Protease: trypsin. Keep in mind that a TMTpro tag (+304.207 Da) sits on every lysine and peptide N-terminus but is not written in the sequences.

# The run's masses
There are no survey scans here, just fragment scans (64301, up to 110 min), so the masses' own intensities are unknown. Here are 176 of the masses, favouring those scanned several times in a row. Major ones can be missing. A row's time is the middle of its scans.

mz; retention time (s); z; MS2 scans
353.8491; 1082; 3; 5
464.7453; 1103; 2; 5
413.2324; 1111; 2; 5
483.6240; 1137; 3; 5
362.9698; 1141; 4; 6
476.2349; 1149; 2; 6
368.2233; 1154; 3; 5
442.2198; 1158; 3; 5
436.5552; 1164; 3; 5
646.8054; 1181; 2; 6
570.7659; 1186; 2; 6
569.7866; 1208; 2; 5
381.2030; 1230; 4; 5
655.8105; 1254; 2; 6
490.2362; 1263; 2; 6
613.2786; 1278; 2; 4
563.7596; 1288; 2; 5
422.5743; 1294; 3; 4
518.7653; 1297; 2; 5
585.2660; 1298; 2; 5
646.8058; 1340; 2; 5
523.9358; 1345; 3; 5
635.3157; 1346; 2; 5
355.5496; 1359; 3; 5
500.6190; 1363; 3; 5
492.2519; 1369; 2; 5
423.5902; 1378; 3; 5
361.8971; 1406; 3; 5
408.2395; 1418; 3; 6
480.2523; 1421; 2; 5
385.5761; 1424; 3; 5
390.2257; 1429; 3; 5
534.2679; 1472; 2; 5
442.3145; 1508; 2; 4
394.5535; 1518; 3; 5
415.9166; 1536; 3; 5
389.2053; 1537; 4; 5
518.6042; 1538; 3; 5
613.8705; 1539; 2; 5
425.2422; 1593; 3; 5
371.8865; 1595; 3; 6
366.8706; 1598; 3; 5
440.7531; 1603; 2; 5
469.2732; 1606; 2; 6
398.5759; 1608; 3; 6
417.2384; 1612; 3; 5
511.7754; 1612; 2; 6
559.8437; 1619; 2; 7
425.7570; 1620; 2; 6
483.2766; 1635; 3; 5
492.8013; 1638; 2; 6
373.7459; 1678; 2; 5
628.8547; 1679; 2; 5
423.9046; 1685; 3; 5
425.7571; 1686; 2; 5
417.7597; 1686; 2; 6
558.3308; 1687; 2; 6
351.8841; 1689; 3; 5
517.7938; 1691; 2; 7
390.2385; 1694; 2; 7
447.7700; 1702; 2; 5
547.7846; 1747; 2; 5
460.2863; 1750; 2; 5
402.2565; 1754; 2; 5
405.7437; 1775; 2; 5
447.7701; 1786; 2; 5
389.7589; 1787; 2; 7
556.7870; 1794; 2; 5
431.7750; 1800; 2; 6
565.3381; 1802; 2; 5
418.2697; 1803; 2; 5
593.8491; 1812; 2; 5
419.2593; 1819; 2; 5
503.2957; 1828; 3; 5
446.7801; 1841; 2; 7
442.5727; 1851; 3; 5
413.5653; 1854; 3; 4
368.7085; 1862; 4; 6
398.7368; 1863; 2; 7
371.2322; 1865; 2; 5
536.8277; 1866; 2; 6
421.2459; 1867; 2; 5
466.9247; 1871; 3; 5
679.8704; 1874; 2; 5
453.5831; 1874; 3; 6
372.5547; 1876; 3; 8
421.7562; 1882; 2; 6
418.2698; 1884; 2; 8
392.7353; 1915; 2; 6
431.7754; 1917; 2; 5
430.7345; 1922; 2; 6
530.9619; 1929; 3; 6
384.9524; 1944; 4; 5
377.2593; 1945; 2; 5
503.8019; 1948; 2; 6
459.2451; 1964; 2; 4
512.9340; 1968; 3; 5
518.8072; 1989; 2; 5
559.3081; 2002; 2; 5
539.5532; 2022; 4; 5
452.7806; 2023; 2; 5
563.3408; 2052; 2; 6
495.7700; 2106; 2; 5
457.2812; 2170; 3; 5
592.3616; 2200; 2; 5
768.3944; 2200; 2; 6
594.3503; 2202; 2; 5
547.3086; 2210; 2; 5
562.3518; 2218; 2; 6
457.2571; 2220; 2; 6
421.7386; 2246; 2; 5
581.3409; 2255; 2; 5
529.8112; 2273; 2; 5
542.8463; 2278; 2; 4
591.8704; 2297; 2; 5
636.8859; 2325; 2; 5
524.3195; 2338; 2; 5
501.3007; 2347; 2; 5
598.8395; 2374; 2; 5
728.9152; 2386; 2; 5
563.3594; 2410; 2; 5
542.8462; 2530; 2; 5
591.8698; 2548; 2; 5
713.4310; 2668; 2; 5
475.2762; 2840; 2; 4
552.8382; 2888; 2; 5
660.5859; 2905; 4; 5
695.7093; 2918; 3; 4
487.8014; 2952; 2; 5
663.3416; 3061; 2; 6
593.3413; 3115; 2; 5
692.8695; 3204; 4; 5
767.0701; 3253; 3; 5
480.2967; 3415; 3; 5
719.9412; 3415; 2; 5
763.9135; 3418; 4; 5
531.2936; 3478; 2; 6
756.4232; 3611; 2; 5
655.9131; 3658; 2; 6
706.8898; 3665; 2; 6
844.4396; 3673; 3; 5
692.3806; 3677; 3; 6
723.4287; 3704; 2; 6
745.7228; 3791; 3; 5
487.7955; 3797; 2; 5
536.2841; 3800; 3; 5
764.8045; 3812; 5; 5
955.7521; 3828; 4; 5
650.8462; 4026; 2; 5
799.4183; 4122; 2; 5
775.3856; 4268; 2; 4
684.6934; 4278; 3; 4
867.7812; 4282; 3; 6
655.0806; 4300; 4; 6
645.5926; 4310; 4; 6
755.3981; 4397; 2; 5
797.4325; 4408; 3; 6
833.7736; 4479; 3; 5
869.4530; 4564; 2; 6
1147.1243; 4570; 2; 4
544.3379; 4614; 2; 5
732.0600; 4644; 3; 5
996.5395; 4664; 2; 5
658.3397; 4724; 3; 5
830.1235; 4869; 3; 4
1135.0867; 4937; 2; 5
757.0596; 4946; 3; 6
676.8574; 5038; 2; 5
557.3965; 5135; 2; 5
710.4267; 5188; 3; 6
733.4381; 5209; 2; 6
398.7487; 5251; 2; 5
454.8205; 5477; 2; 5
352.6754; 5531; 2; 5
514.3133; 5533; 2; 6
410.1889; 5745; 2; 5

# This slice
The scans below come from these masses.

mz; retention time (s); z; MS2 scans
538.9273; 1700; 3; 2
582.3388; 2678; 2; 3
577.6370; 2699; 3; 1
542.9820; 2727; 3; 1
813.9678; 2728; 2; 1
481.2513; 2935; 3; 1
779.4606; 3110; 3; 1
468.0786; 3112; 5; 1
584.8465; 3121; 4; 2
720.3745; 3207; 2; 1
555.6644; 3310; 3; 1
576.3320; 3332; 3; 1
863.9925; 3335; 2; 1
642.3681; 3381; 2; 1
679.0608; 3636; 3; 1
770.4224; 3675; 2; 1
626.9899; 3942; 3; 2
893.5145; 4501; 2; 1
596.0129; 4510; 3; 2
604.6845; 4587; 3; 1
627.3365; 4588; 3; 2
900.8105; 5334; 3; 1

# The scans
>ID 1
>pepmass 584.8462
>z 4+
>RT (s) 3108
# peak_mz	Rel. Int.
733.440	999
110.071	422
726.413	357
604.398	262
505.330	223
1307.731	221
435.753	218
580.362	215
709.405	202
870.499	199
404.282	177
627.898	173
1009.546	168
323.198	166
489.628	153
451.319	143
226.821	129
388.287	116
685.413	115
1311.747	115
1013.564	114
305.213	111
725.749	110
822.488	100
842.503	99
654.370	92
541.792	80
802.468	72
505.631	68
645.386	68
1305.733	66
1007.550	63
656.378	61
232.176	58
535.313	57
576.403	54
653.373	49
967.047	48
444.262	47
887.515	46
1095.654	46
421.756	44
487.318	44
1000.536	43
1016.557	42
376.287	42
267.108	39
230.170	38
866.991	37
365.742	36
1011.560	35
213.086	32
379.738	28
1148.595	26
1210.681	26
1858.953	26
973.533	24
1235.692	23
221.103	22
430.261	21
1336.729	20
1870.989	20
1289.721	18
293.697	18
Top hit: VTVEHPDKLEEK - almost certain
Ions assigned: 451.319 y1+ +K | 580.362 y2+ +E | 709.405 y3+ +E | 822.488 y4+ +L | 627.898 y5++ +K | 685.413 y6++ +D | 489.628 y7+++ +P | 802.468 y8++ +H | 535.313 y8+++ | 866.991 y9++ +E | 967.047 y11++ +TV | 404.282 b1+ +V | 505.330 b2+ +T | 604.398 b3+ +V | 733.440 b4+ +E | 870.499 b5+ +H | 435.753 b5++ | 541.792 b7++ +PD | 505.631 b8+++ +K | 487.318 b2-H2O+ | 376.287 a1+ | 576.403 a3+ | 842.503 a5+ | 213.086 int. PD | 267.108 int. EH | 645.386 int. PDK | 887.515 int. PDKLE | 1016.557 int. PDKLEE | 110.071 immonium H | 305.213 whole tag

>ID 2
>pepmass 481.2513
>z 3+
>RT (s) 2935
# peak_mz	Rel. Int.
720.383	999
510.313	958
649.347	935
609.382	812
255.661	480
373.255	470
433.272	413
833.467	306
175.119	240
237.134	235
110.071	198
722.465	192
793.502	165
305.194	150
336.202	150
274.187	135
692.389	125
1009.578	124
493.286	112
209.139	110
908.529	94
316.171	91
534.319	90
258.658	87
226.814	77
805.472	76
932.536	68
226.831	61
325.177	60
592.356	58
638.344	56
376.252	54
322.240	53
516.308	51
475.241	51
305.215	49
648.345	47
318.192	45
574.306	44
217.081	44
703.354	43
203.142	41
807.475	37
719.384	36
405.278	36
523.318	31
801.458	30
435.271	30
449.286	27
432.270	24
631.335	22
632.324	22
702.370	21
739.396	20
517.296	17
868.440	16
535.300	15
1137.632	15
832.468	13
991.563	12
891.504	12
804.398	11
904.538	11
Top hit: AFDTEVYHR - highly likely
Ions assigned: 175.119 y1+ +R | 475.241 y3+ +YH | 574.306 y4+ +V | 703.354 y5+ +E | 804.398 y6+ +T | 376.252 b1+ +A | 523.318 b2+ +F | 638.344 b3+ +D | 739.396 b4+ +T | 868.440 b5+ +E | 110.071 immonium H | 305.215 whole tag
Further peaks fit a co-eluting peptide: QTDAIVHVVR (3+), giving 274.187 y2+ | 373.255 y3+ | 510.313 y4+ | 534.319 b2+ | 609.382 y5+ | 649.347 b3+ | 720.383 b4+ | 722.465 y6+ | 793.502 y7+ | 833.467 b5+ | 908.529 y8+ | 932.536 b6+ | 1009.578 y9+

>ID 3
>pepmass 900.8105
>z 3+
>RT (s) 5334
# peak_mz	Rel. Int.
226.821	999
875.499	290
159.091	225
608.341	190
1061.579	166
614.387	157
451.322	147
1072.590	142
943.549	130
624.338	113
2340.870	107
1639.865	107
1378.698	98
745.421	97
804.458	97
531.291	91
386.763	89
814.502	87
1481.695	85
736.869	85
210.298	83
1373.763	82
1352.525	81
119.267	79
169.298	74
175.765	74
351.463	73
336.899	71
Top hit: AMTPVAWWMLHEETVYK - almost certain
Ions assigned: 451.322 y1+ +K | 614.387 y2+ +Y | 814.502 y4+ +TV | 943.549 y5+ +E | 1072.590 y6+ +E | 1639.865 y10+ | 608.341 b3+ +AMT | 804.458 b5+ +PV | 875.499 b6+ +A | 1061.579 b7+ +W | 1378.698 b9+ +WM | 159.091 immonium W

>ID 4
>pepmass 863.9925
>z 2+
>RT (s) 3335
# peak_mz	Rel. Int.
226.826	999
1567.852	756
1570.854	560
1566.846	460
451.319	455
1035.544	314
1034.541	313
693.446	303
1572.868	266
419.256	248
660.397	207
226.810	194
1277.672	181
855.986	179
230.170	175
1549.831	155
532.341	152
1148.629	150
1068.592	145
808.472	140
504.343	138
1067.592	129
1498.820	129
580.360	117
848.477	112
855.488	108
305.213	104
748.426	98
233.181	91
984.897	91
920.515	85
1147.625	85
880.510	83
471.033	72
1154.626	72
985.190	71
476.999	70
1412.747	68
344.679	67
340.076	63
Top hit: NLQSTADLEK - almost certain
Ions assigned: 451.319 y1+ +K | 580.360 y2+ +E | 693.446 y3+ +L | 808.472 y4+ +D | 1067.592 y7+ +STA | 419.256 b1+ +N | 532.341 b2+ +L | 660.397 b3+ +Q | 848.477 b5+ +ST | 1034.541 b7+ +AD | 1147.625 b8+ +L | 504.343 a2+ | 305.213 whole tag | 1035.544 b7+ 13C | 1068.592 y7+ 13C

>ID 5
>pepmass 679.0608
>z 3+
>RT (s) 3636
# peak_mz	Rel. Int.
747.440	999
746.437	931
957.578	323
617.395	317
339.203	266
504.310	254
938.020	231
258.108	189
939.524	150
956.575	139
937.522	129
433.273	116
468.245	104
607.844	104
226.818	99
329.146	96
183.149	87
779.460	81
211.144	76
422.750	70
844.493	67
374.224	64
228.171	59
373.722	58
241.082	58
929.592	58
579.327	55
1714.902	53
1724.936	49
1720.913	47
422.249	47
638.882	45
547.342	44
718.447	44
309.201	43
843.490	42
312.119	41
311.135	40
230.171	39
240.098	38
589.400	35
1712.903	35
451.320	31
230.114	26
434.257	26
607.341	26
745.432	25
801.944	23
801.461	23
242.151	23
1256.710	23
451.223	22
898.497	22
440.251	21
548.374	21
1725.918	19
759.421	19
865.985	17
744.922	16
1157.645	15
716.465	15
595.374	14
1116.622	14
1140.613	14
Top hit: EIPDRIEVPSGSK - highly likely
Ions assigned: 451.320 y1+ +K | 595.374 y3+ +GS | 779.460 y5+ +PS | 638.882 y9++ | 744.922 y11++ +PD | 801.461 y12++ +I | 434.257 b1+ +E | 547.342 b2+ +I | 759.421 b4+ +PD | 1157.645 b7+ +RIE | 579.327 b7++ | 1256.710 b8+ +V | 898.497 b5-NH3+ | 1140.613 b7-NH3+

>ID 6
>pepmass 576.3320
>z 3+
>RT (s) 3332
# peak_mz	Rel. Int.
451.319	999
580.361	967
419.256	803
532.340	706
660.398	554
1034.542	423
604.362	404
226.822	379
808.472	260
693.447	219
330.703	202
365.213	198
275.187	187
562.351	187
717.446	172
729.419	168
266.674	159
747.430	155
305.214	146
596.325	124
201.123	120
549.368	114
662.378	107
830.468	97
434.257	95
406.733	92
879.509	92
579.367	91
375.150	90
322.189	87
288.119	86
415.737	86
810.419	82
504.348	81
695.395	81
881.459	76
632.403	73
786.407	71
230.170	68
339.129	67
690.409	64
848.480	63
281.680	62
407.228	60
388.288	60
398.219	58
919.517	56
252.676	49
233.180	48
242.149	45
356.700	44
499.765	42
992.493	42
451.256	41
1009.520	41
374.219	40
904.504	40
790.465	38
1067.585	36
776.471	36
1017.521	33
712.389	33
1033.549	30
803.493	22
Same neutral mass as scan 4, in a different charge state and at about the same time. Shared peaks include scan 4's b3+, b5+, b7+, y1+, y2+, y3+, y4+ and y7+.
Top hit: NLQSTADLEK - almost certain
Ions assigned: 451.319 y1+ +K | 580.361 y2+ +E | 693.447 y3+ +L | 808.472 y4+ +D | 879.509 y5+ +A | 1067.585 y7+ +ST | 419.256 b1+ +N | 532.340 b2+ +L | 660.398 b3+ +Q | 747.430 b4+ +S | 848.480 b5+ +T | 919.517 b6+ +A | 1034.542 b7+ +D | 562.351 y2-H2O+ | 281.680 y2-H2O++ | 790.465 y4-H2O+ | 729.419 b4-H2O+ | 830.468 b5-H2O+ | 1017.521 b7-NH3+ | 504.348 a2+ | 632.403 a3+ | 242.149 int. LQ | 288.119 int. TAD | 375.150 int. STAD | 305.214 whole tag

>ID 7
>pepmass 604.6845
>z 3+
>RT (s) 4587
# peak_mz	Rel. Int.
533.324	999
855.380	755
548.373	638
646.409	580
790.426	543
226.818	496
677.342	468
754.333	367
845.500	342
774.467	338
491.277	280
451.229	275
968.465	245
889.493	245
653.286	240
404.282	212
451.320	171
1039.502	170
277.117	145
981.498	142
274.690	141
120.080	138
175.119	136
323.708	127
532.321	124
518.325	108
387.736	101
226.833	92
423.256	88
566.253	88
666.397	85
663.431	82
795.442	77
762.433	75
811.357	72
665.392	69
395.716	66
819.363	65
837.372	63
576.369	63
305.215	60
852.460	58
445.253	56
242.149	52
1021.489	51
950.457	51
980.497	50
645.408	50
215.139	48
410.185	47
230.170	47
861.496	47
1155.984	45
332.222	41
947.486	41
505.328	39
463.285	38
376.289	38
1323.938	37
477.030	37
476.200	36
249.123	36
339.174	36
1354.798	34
Top hit: EENIVFEVPK - almost certain
Ions assigned: 451.320 y1+ +K | 548.373 y2+ +P | 274.690 y2++ | 677.342 b3+ +EEN | 790.426 b4+ +I | 889.493 b5+ +V | 762.433 a4+ | 861.496 a5+ | 120.080 immonium F | 305.215 whole tag
Further peaks fit a co-eluting peptide: VELQALTTSDFER (3+), giving 175.119 y1+ | 451.229 y3+ | 533.324 b2+ | 566.253 y4+ | 646.409 b3+ | 653.286 y5+ | 754.333 y6+ | 774.467 b4+ | 845.500 b5+ | 855.380 y7+ | 968.465 y8+ | 1039.502 y9+

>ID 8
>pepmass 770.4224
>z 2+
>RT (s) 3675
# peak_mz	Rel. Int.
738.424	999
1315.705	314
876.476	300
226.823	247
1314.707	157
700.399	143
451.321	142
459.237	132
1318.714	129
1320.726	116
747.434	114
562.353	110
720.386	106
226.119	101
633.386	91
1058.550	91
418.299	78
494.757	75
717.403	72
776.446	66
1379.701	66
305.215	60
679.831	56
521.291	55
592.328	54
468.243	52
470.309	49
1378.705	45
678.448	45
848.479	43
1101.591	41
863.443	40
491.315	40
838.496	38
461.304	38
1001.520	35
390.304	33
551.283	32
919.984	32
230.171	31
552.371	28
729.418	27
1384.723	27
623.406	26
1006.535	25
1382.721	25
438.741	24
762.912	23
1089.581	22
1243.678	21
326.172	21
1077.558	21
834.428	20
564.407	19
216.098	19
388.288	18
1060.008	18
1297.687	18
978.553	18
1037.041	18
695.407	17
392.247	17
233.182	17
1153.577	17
Top hit: LGSVDTEM[Oxidation]VIR - highly likely
Ions assigned: 418.299 b1+ +L | 562.353 b3+ +GS | 776.446 b5+ +VD | 1006.535 b7+ +TE | 1153.577 b8+ +M[Oxidation] | 470.309 y4-CH4SO+ | 700.399 y6-CH4SO+ | 1058.550 y10-CH4SO+ | 1089.581 b8-CH4SO+ | 390.304 a1+ | 738.424 precursor-CH4SO++ | 305.215 whole tag

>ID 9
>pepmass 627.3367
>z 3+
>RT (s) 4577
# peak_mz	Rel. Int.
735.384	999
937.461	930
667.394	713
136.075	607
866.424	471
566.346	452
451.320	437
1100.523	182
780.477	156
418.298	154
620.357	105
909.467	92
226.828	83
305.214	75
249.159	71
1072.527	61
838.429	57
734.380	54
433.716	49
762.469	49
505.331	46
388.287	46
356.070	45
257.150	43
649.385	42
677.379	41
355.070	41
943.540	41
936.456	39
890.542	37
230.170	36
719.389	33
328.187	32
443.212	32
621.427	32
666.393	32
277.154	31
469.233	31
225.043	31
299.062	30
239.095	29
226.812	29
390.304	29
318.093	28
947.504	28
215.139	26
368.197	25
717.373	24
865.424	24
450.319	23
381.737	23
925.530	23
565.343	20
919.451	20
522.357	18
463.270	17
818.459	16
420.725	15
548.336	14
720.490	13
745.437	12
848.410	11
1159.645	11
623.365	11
Top hit: ISDDMAYLTDK - almost certain
Ions assigned: 451.320 y1+ +K | 566.346 y2+ +D | 667.394 y3+ +T | 780.477 y4+ +L | 943.540 y5+ +Y | 418.298 b1+ +I | 505.331 b2+ +S | 620.357 b3+ +D | 735.384 b4+ +D | 866.424 b5+ +M | 937.461 b6+ +A | 1100.523 b7+ +Y | 548.336 y2-H2O+ | 649.385 y3-H2O+ | 762.469 y4-H2O+ | 381.737 y4-H2O++ | 925.530 y5-H2O+ | 463.270 y5-H2O++ | 717.373 b4-H2O+ | 848.410 b5-H2O+ | 919.451 b6-H2O+ | 390.304 a1+ | 838.429 a5+ | 909.467 a6+ | 1072.527 a7+ | 215.139 int. LT | 249.159 int. YL-CO | 277.154 int. YL | 318.093 int. SDD | 136.075 immonium Y | 305.214 whole tag

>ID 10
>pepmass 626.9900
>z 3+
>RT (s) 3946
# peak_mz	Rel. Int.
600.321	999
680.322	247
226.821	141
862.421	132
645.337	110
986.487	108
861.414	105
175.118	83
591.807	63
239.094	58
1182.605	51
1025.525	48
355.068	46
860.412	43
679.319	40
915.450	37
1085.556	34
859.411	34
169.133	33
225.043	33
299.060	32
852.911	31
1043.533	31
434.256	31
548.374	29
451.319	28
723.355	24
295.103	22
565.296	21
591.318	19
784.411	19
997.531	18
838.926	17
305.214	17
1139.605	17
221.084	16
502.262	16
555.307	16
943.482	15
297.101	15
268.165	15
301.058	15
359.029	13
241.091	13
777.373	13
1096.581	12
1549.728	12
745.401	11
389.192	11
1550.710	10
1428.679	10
Top hit: EMDPVAMRPMLER - almost certain
Ions assigned: 175.118 y1+ +R | 645.337 y5+ | 502.262 y8++ +AMR | 600.321 y10++ +PV | 723.355 y12++ +MD | 434.256 b1+ +E | 565.296 b2+ +M | 680.322 b3+ +D | 777.373 b4+ +P | 784.411 y6-NH3+ | 915.450 y7-NH3+ | 986.487 y8-NH3+ | 1085.556 y9-NH3+ | 1182.605 y10-NH3+ | 591.318 y10-H2O++ | 591.807 y10-NH3++ | 1428.679 y12-NH3+ | 268.165 int. PVA | 555.307 int. PVAMR | 305.214 whole tag

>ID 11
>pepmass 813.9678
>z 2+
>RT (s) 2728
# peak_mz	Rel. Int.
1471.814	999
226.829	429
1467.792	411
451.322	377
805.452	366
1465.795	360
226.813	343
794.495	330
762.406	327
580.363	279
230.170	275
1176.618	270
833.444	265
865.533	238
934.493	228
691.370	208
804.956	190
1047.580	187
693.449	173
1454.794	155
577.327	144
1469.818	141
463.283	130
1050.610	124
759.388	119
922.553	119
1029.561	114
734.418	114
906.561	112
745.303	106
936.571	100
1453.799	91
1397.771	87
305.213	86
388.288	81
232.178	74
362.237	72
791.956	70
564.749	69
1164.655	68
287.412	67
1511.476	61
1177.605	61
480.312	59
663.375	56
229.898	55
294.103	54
Top hit: GTNNAATLEK - almost certain
Ions assigned: 451.322 y1+ +K | 580.363 y2+ +E | 693.449 y3+ +L | 794.495 y4+ +T | 865.533 y5+ +A | 936.571 y6+ +A | 1050.610 y7+ +N | 1164.655 y8+ +N | 362.237 b1+ +G | 463.283 b2+ +T | 577.327 b3+ +N | 691.370 b4+ +N | 762.406 b5+ +A | 833.444 b6+ +A | 934.493 b7+ +T | 1047.580 b8+ +L | 1176.618 b9+ +E | 1029.561 b8-H2O+ | 663.375 a4+ | 734.418 a5+ | 805.452 precursor-NH3++ | 305.213 whole tag

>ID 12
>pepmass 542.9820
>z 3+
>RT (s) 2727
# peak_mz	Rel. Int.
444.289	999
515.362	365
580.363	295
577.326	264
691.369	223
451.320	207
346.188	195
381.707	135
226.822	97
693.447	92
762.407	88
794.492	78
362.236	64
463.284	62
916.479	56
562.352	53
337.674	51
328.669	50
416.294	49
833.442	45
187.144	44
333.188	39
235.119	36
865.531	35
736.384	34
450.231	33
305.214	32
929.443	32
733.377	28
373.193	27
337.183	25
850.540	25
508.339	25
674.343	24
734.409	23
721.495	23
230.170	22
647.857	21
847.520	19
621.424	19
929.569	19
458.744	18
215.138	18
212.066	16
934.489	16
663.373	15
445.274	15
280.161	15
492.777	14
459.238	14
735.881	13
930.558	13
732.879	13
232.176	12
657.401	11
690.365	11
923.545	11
The same neutral mass as scan 11, in a different charge state and at about the same time. The peaks in common include that scan's b5+, b6+, b7+, y1+, y2+, y3+, y4+ and y5+.
Top hit: GTNNAATLEK - almost certain
Ions assigned: 451.320 y1+ +K | 580.363 y2+ +E | 693.447 y3+ +L | 794.492 y4+ +T | 865.531 y5+ +A | 362.236 b1+ +G | 463.284 b2+ +T | 577.326 b3+ +N | 691.369 b4+ +N | 762.407 b5+ +A | 833.442 b6+ +A | 934.489 b7+ +T | 562.352 y2-H2O+ | 847.520 y5-H2O+ | 445.274 b2-H2O+ | 674.343 b4-NH3+ | 916.479 b7-H2O+ | 663.373 a4+ | 734.409 a5+ | 305.214 whole tag

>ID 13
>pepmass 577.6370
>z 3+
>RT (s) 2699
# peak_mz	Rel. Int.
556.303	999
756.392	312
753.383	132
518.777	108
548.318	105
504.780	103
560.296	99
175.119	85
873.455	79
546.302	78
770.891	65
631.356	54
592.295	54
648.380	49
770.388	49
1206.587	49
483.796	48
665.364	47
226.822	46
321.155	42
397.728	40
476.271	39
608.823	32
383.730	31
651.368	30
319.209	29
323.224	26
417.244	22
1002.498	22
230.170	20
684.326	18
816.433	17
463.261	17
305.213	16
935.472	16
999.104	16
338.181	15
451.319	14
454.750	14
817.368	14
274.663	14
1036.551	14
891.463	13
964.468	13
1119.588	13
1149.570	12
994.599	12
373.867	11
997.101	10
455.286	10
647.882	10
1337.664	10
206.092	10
Top hit: RGFEGGQM[Oxidation]PLYR - almost certain
Ions assigned: 175.119 y1+ +R | 338.181 y2+ +Y | 548.318 y4+ +PL | 274.663 y4++ | 397.728 b4++ | 454.750 b6++ +GG | 1036.551 b7+ +Q | 518.777 b7++ | 592.295 b8++ +M[Oxidation] | 321.155 y2-NH3+ | 631.356 y5-CH4SO+ | 816.433 y7-CH4SO+ | 873.455 y8-CH4SO+ | 1002.498 y9-CH4SO+ | 1149.570 y10-CH4SO+ | 1206.587 y11-CH4SO+ | 648.380 b3-NH3+ | 891.463 b6-NH3+ | 1119.588 b8-CH4SO+ | 770.388 b11-NH3++ | 556.303 precursor-CH4SO+++ | 305.213 whole tag | 770.891 b11-NH3++ 13C

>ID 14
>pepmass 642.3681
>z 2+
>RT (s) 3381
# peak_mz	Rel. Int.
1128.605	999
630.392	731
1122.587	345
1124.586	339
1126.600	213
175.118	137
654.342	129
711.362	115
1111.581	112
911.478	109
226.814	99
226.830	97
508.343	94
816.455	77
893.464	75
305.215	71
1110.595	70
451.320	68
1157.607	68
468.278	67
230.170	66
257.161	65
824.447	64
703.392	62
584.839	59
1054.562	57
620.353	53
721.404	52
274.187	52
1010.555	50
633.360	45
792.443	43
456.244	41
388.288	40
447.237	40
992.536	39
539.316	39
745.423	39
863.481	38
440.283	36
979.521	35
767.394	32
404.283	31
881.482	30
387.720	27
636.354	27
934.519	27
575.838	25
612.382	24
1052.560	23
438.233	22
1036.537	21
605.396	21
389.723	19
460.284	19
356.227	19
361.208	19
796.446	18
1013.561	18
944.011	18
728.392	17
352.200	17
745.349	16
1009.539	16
Top hit: YADGISVVR - almost certain
Ions assigned: 175.118 y1+ +R | 274.187 y2+ +V | 460.284 y4+ +SV | 630.392 y6+ +GI | 745.423 y7+ +D | 816.455 y8+ +A | 468.278 b1+ +Y | 539.316 b2+ +A | 654.342 b3+ +D | 711.362 b4+ +G | 824.447 b5+ +I | 911.478 b6+ +S | 1010.555 b7+ +V | 257.161 y2-NH3+ | 356.227 y3-NH3+ | 612.382 y6-H2O+ | 728.392 y7-NH3+ | 893.464 b6-H2O+ | 992.536 b7-H2O+ | 440.283 a1+ | 633.360 precursor-H2O++ | 305.215 whole tag

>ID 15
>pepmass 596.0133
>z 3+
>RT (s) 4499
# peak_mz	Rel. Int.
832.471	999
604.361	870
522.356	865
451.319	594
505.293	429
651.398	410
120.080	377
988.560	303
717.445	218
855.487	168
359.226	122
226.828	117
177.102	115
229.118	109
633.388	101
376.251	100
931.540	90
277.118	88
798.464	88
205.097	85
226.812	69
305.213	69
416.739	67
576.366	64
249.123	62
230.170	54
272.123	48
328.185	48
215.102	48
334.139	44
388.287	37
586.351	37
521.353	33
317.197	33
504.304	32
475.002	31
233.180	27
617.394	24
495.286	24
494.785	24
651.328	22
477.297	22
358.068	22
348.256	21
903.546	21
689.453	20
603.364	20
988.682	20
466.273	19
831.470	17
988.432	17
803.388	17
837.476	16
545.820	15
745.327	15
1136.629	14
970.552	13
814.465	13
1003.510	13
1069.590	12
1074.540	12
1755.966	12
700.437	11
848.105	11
Top hit: AEVIDVGFEAK - almost certain
Ions assigned: 451.319 y1+ +K | 522.356 y2+ +A | 651.398 y3+ +E | 798.464 y4+ +F | 855.487 y5+ +G | 1069.590 y7+ +DV | 376.251 b1+ +A | 505.293 b2+ +E | 604.361 b3+ +V | 717.445 b4+ +I | 832.471 b5+ +D | 931.540 b6+ +V | 988.560 b7+ +G | 633.388 y3-H2O+ | 317.197 y3-H2O++ | 837.476 y5-H2O+ | 586.351 b3-H2O+ | 814.465 b5-H2O+ | 970.552 b7-H2O+ | 348.256 a1+ | 477.297 a2+ | 576.366 a3+ | 689.453 a4+ | 903.546 a6+ | 177.102 int. GF-CO | 205.097 int. GF | 215.102 int. DV | 229.118 int. EV | 249.123 int. FE-CO | 272.123 int. DVG | 277.118 int. FE | 328.185 int. VID | 334.139 int. GFE | 120.080 immonium F | 305.213 whole tag
Further peaks fit a co-eluting peptide: AGALPASLEQLEER (3+), giving 617.394 b4+ | 803.388 y6+ | 1003.510 y8+ | 1074.540 y9+

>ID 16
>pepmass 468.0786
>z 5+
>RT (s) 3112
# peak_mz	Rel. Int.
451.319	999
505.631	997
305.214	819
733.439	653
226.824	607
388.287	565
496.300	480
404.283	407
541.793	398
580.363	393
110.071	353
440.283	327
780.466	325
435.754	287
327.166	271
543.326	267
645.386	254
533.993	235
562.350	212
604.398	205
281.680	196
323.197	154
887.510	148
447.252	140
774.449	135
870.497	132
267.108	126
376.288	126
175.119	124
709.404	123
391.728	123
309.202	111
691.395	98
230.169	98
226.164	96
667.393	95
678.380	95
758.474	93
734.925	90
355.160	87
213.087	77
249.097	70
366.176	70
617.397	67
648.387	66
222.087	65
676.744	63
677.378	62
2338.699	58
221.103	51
The same neutral mass as scan 1, at another charge and at about the same time. Recurring here: that scan's b4+, b5+, b5++, b7++, b8+++, y1+, y2+ and y3+.
Top hit: VTVEHPDKLEEK - almost certain
Ions assigned: 451.319 y1+ +K | 226.164 y1++ | 580.363 y2+ +E | 709.404 y3+ +E | 404.283 b1+ +V | 604.398 b3+ +TV | 733.439 b4+ +E | 870.497 b5+ +H | 435.754 b5++ | 541.793 b7++ +PD | 505.631 b8+++ +K | 543.326 b9+++ +L | 562.350 y2-H2O+ | 281.680 y2-H2O++ | 691.395 y3-H2O+ | 376.288 a1+ | 213.087 int. PD | 249.097 int. EH-H2O | 267.108 int. EH | 366.176 int. VEH | 645.386 int. PDK | 758.474 int. PDKL | 887.510 int. PDKLE | 110.071 immonium H | 305.214 whole tag

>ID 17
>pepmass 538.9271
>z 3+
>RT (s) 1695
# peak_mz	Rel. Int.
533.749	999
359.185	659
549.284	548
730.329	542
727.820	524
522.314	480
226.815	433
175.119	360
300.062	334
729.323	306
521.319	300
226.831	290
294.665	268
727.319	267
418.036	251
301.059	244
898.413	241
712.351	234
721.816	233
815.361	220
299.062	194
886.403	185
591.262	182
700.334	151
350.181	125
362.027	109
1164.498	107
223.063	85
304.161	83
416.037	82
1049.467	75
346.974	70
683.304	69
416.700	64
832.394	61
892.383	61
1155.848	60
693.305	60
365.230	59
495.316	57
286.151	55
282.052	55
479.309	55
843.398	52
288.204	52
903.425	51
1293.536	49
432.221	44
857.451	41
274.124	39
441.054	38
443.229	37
Top hit: EDYADEQRER - almost certain
Ions assigned: 175.119 y1+ +R | 304.161 y2+ +E | 294.665 y4++ +QR | 359.185 y5++ +E | 832.394 y6+ +D | 416.700 y6++ | 903.425 y7+ +A | 533.749 y8++ +Y | 591.262 y9++ +D | 549.284 b2+ +ED | 712.351 b3+ +Y | 898.413 b5+ +AD | 286.151 y2-H2O+ | 700.334 y5-NH3+ | 350.181 y5-H2O++ | 815.361 y6-NH3+ | 886.403 y7-NH3+ | 1049.467 y8-NH3+ | 1164.498 y9-NH3+

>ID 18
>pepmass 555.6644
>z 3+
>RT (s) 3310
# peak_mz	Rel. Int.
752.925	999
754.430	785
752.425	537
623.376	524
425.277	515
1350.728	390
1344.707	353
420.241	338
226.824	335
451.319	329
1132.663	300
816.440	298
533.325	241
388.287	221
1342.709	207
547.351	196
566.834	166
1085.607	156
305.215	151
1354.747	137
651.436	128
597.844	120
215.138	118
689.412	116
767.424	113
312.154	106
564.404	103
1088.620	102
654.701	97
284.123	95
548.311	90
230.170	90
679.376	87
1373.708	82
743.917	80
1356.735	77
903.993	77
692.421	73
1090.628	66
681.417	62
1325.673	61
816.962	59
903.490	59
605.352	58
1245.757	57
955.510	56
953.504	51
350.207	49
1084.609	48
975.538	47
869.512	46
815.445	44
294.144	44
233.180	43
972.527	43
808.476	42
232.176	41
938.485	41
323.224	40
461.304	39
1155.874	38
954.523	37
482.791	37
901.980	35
Top hit: DLPADLKER - highly likely
Ions assigned: 425.277 y4++ | 482.791 y5++ +D | 1132.663 y7+ +PA | 566.834 y7++ | 1245.757 y8+ +L | 623.376 y8++ | 420.241 b1+ +D | 533.325 b2+ +L | 816.440 b5+ +PAD | 681.417 b7++ +LK | 284.123 int. PAD | 305.215 whole tag

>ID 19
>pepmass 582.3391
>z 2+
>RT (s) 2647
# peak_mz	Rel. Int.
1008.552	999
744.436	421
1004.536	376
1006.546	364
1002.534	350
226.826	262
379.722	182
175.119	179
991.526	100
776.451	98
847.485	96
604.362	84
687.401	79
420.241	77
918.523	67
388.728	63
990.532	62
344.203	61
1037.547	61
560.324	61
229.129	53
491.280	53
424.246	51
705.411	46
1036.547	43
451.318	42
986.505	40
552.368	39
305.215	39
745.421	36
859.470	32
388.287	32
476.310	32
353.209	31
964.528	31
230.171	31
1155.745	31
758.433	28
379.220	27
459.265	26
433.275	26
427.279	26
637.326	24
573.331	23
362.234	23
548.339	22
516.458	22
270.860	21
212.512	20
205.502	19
Top hit: DALTAAAAR - almost certain
Ions assigned: 175.119 y1+ +R | 459.265 y5+ | 744.436 y8+ +ALT | 420.241 b1+ +D | 491.280 b2+ +A | 604.362 b3+ +L | 705.411 b4+ +T | 776.451 b5+ +A | 847.485 b6+ +A | 918.523 b7+ +A | 229.129 y2-NH3+ | 687.401 b4-H2O+ | 758.433 b5-H2O+ | 573.331 precursor-H2O++ | 305.215 whole tag

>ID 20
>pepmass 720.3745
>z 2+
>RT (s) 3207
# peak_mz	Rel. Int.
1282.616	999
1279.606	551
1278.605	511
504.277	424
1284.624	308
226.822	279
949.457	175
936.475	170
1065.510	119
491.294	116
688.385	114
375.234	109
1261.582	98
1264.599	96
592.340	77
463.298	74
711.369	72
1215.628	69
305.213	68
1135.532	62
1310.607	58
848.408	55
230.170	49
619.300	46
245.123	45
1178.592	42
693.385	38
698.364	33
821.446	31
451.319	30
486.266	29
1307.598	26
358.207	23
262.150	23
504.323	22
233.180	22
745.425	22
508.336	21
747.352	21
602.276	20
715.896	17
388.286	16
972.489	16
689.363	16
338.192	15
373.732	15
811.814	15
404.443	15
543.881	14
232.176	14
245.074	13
Top hit: WTTQDELSR - almost certain
Ions assigned: 262.150 y2+ +SR | 375.234 y3+ +L | 504.277 y4+ +E | 619.300 y5+ +D | 747.352 y6+ +Q | 848.408 y7+ +T | 949.457 y8+ +T | 491.294 b1+ +W | 592.340 b2+ +T | 693.385 b3+ +T | 821.446 b4+ +Q | 936.475 b5+ +D | 1065.510 b6+ +E | 1178.592 b7+ +L | 245.123 y2-NH3+ | 358.207 y3-NH3+ | 486.266 y4-H2O+ | 602.276 y5-NH3+ | 463.298 a1+ | 711.369 precursor-H2O++ | 305.213 whole tag

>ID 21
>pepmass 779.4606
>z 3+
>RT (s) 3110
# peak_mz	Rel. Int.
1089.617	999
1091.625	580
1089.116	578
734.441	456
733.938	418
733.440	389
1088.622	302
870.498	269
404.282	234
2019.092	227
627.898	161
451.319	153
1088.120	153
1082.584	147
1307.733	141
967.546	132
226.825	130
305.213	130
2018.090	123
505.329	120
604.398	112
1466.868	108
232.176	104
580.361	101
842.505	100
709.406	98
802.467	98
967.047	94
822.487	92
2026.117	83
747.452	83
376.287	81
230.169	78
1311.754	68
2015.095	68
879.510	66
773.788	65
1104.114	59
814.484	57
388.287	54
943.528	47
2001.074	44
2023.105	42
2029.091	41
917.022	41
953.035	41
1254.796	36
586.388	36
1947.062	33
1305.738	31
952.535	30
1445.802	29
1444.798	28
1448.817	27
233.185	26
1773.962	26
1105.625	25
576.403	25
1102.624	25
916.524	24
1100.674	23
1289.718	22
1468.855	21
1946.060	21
The same neutral mass as scan 16, at another charge and at about the same time. The peaks in common include that scan's b1+, b3+, b4+, b5+, y1+, y2+ and y3+.
Top hit: VTVEHPDKLEEK - almost certain
Ions assigned: 451.319 y1+ +K | 580.361 y2+ +E | 709.406 y3+ +E | 822.487 y4+ +L | 1254.796 y5+ +K | 627.898 y5++ | 1466.868 y7+ +PD | 733.938 y7++ | 802.467 y8++ +H | 916.524 y10++ +VE | 967.047 y11++ +T | 404.282 b1+ +V | 505.329 b2+ +T | 604.398 b3+ +V | 733.440 b4+ +E | 870.498 b5+ +H | 967.546 b6+ +P | 1082.584 b7+ +D | 814.484 b9++ +KL | 943.528 b11++ +EE | 586.388 b3-H2O+ | 376.287 a1+ | 576.403 a3+ | 842.505 a5+ | 773.788 precursor-NH3+++ | 305.213 whole tag | 734.441 y7++ 13C | 917.022 y10++ 13C

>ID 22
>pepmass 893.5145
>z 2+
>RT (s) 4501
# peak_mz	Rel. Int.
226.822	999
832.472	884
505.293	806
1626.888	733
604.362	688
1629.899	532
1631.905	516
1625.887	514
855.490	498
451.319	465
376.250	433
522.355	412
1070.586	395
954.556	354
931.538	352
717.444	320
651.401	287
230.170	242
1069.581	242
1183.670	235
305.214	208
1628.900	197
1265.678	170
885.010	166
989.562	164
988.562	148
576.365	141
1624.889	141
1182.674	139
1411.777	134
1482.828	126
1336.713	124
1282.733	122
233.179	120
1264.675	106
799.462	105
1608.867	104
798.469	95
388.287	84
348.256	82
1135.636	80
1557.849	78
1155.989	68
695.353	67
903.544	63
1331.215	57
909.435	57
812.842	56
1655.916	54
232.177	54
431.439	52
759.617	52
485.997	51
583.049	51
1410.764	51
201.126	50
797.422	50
Same neutral mass as scan 15, at another charge and at about the same time. Shared peaks include that scan's b6+, b7+, y1+, y2+, y3+, y4+, y5+ and y7+.
Top hit: AEVIDVGFEAK - almost certain
Ions assigned: 451.319 y1+ +K | 522.355 y2+ +A | 651.401 y3+ +E | 798.469 y4+ +F | 855.490 y5+ +G | 954.556 y6+ +V | 1069.581 y7+ +D | 1182.674 y8+ +I | 1410.764 y10+ +EV | 376.250 b1+ +A | 505.293 b2+ +E | 604.362 b3+ +V | 717.444 b4+ +I | 832.472 b5+ +D | 931.538 b6+ +V | 988.562 b7+ +G | 1135.636 b8+ +F | 1264.675 b9+ +E | 348.256 a1+ | 576.365 a3+ | 903.544 a6+ | 885.010 precursor-NH3++ | 305.214 whole tag | 989.562 b7+ 13C

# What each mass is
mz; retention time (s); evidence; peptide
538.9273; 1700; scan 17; EDYADEQRER
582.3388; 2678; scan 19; DALTAAAAR
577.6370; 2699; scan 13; RGFEGGQM[Oxidation]PLYR
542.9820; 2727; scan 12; GTNNAATLEK
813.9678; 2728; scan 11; GTNNAATLEK
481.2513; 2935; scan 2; AFDTEVYHR
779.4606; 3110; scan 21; VTVEHPDKLEEK
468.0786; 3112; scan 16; VTVEHPDKLEEK
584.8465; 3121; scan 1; VTVEHPDKLEEK
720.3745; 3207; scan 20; WTTQDELSR
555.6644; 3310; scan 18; DLPADLKER
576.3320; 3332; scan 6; NLQSTADLEK
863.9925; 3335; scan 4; NLQSTADLEK
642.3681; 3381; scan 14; YADGISVVR
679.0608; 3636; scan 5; EIPDRIEVPSGSK
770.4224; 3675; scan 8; LGSVDTEM[Oxidation]VIR
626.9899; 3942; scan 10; EMDPVAMRPMLER
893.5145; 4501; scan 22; AEVIDVGFEAK
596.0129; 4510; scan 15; AEVIDVGFEAK
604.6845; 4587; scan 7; EENIVFEVPK
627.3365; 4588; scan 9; ISDDMAYLTDK
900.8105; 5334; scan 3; AMTPVAWWMLHEETVYK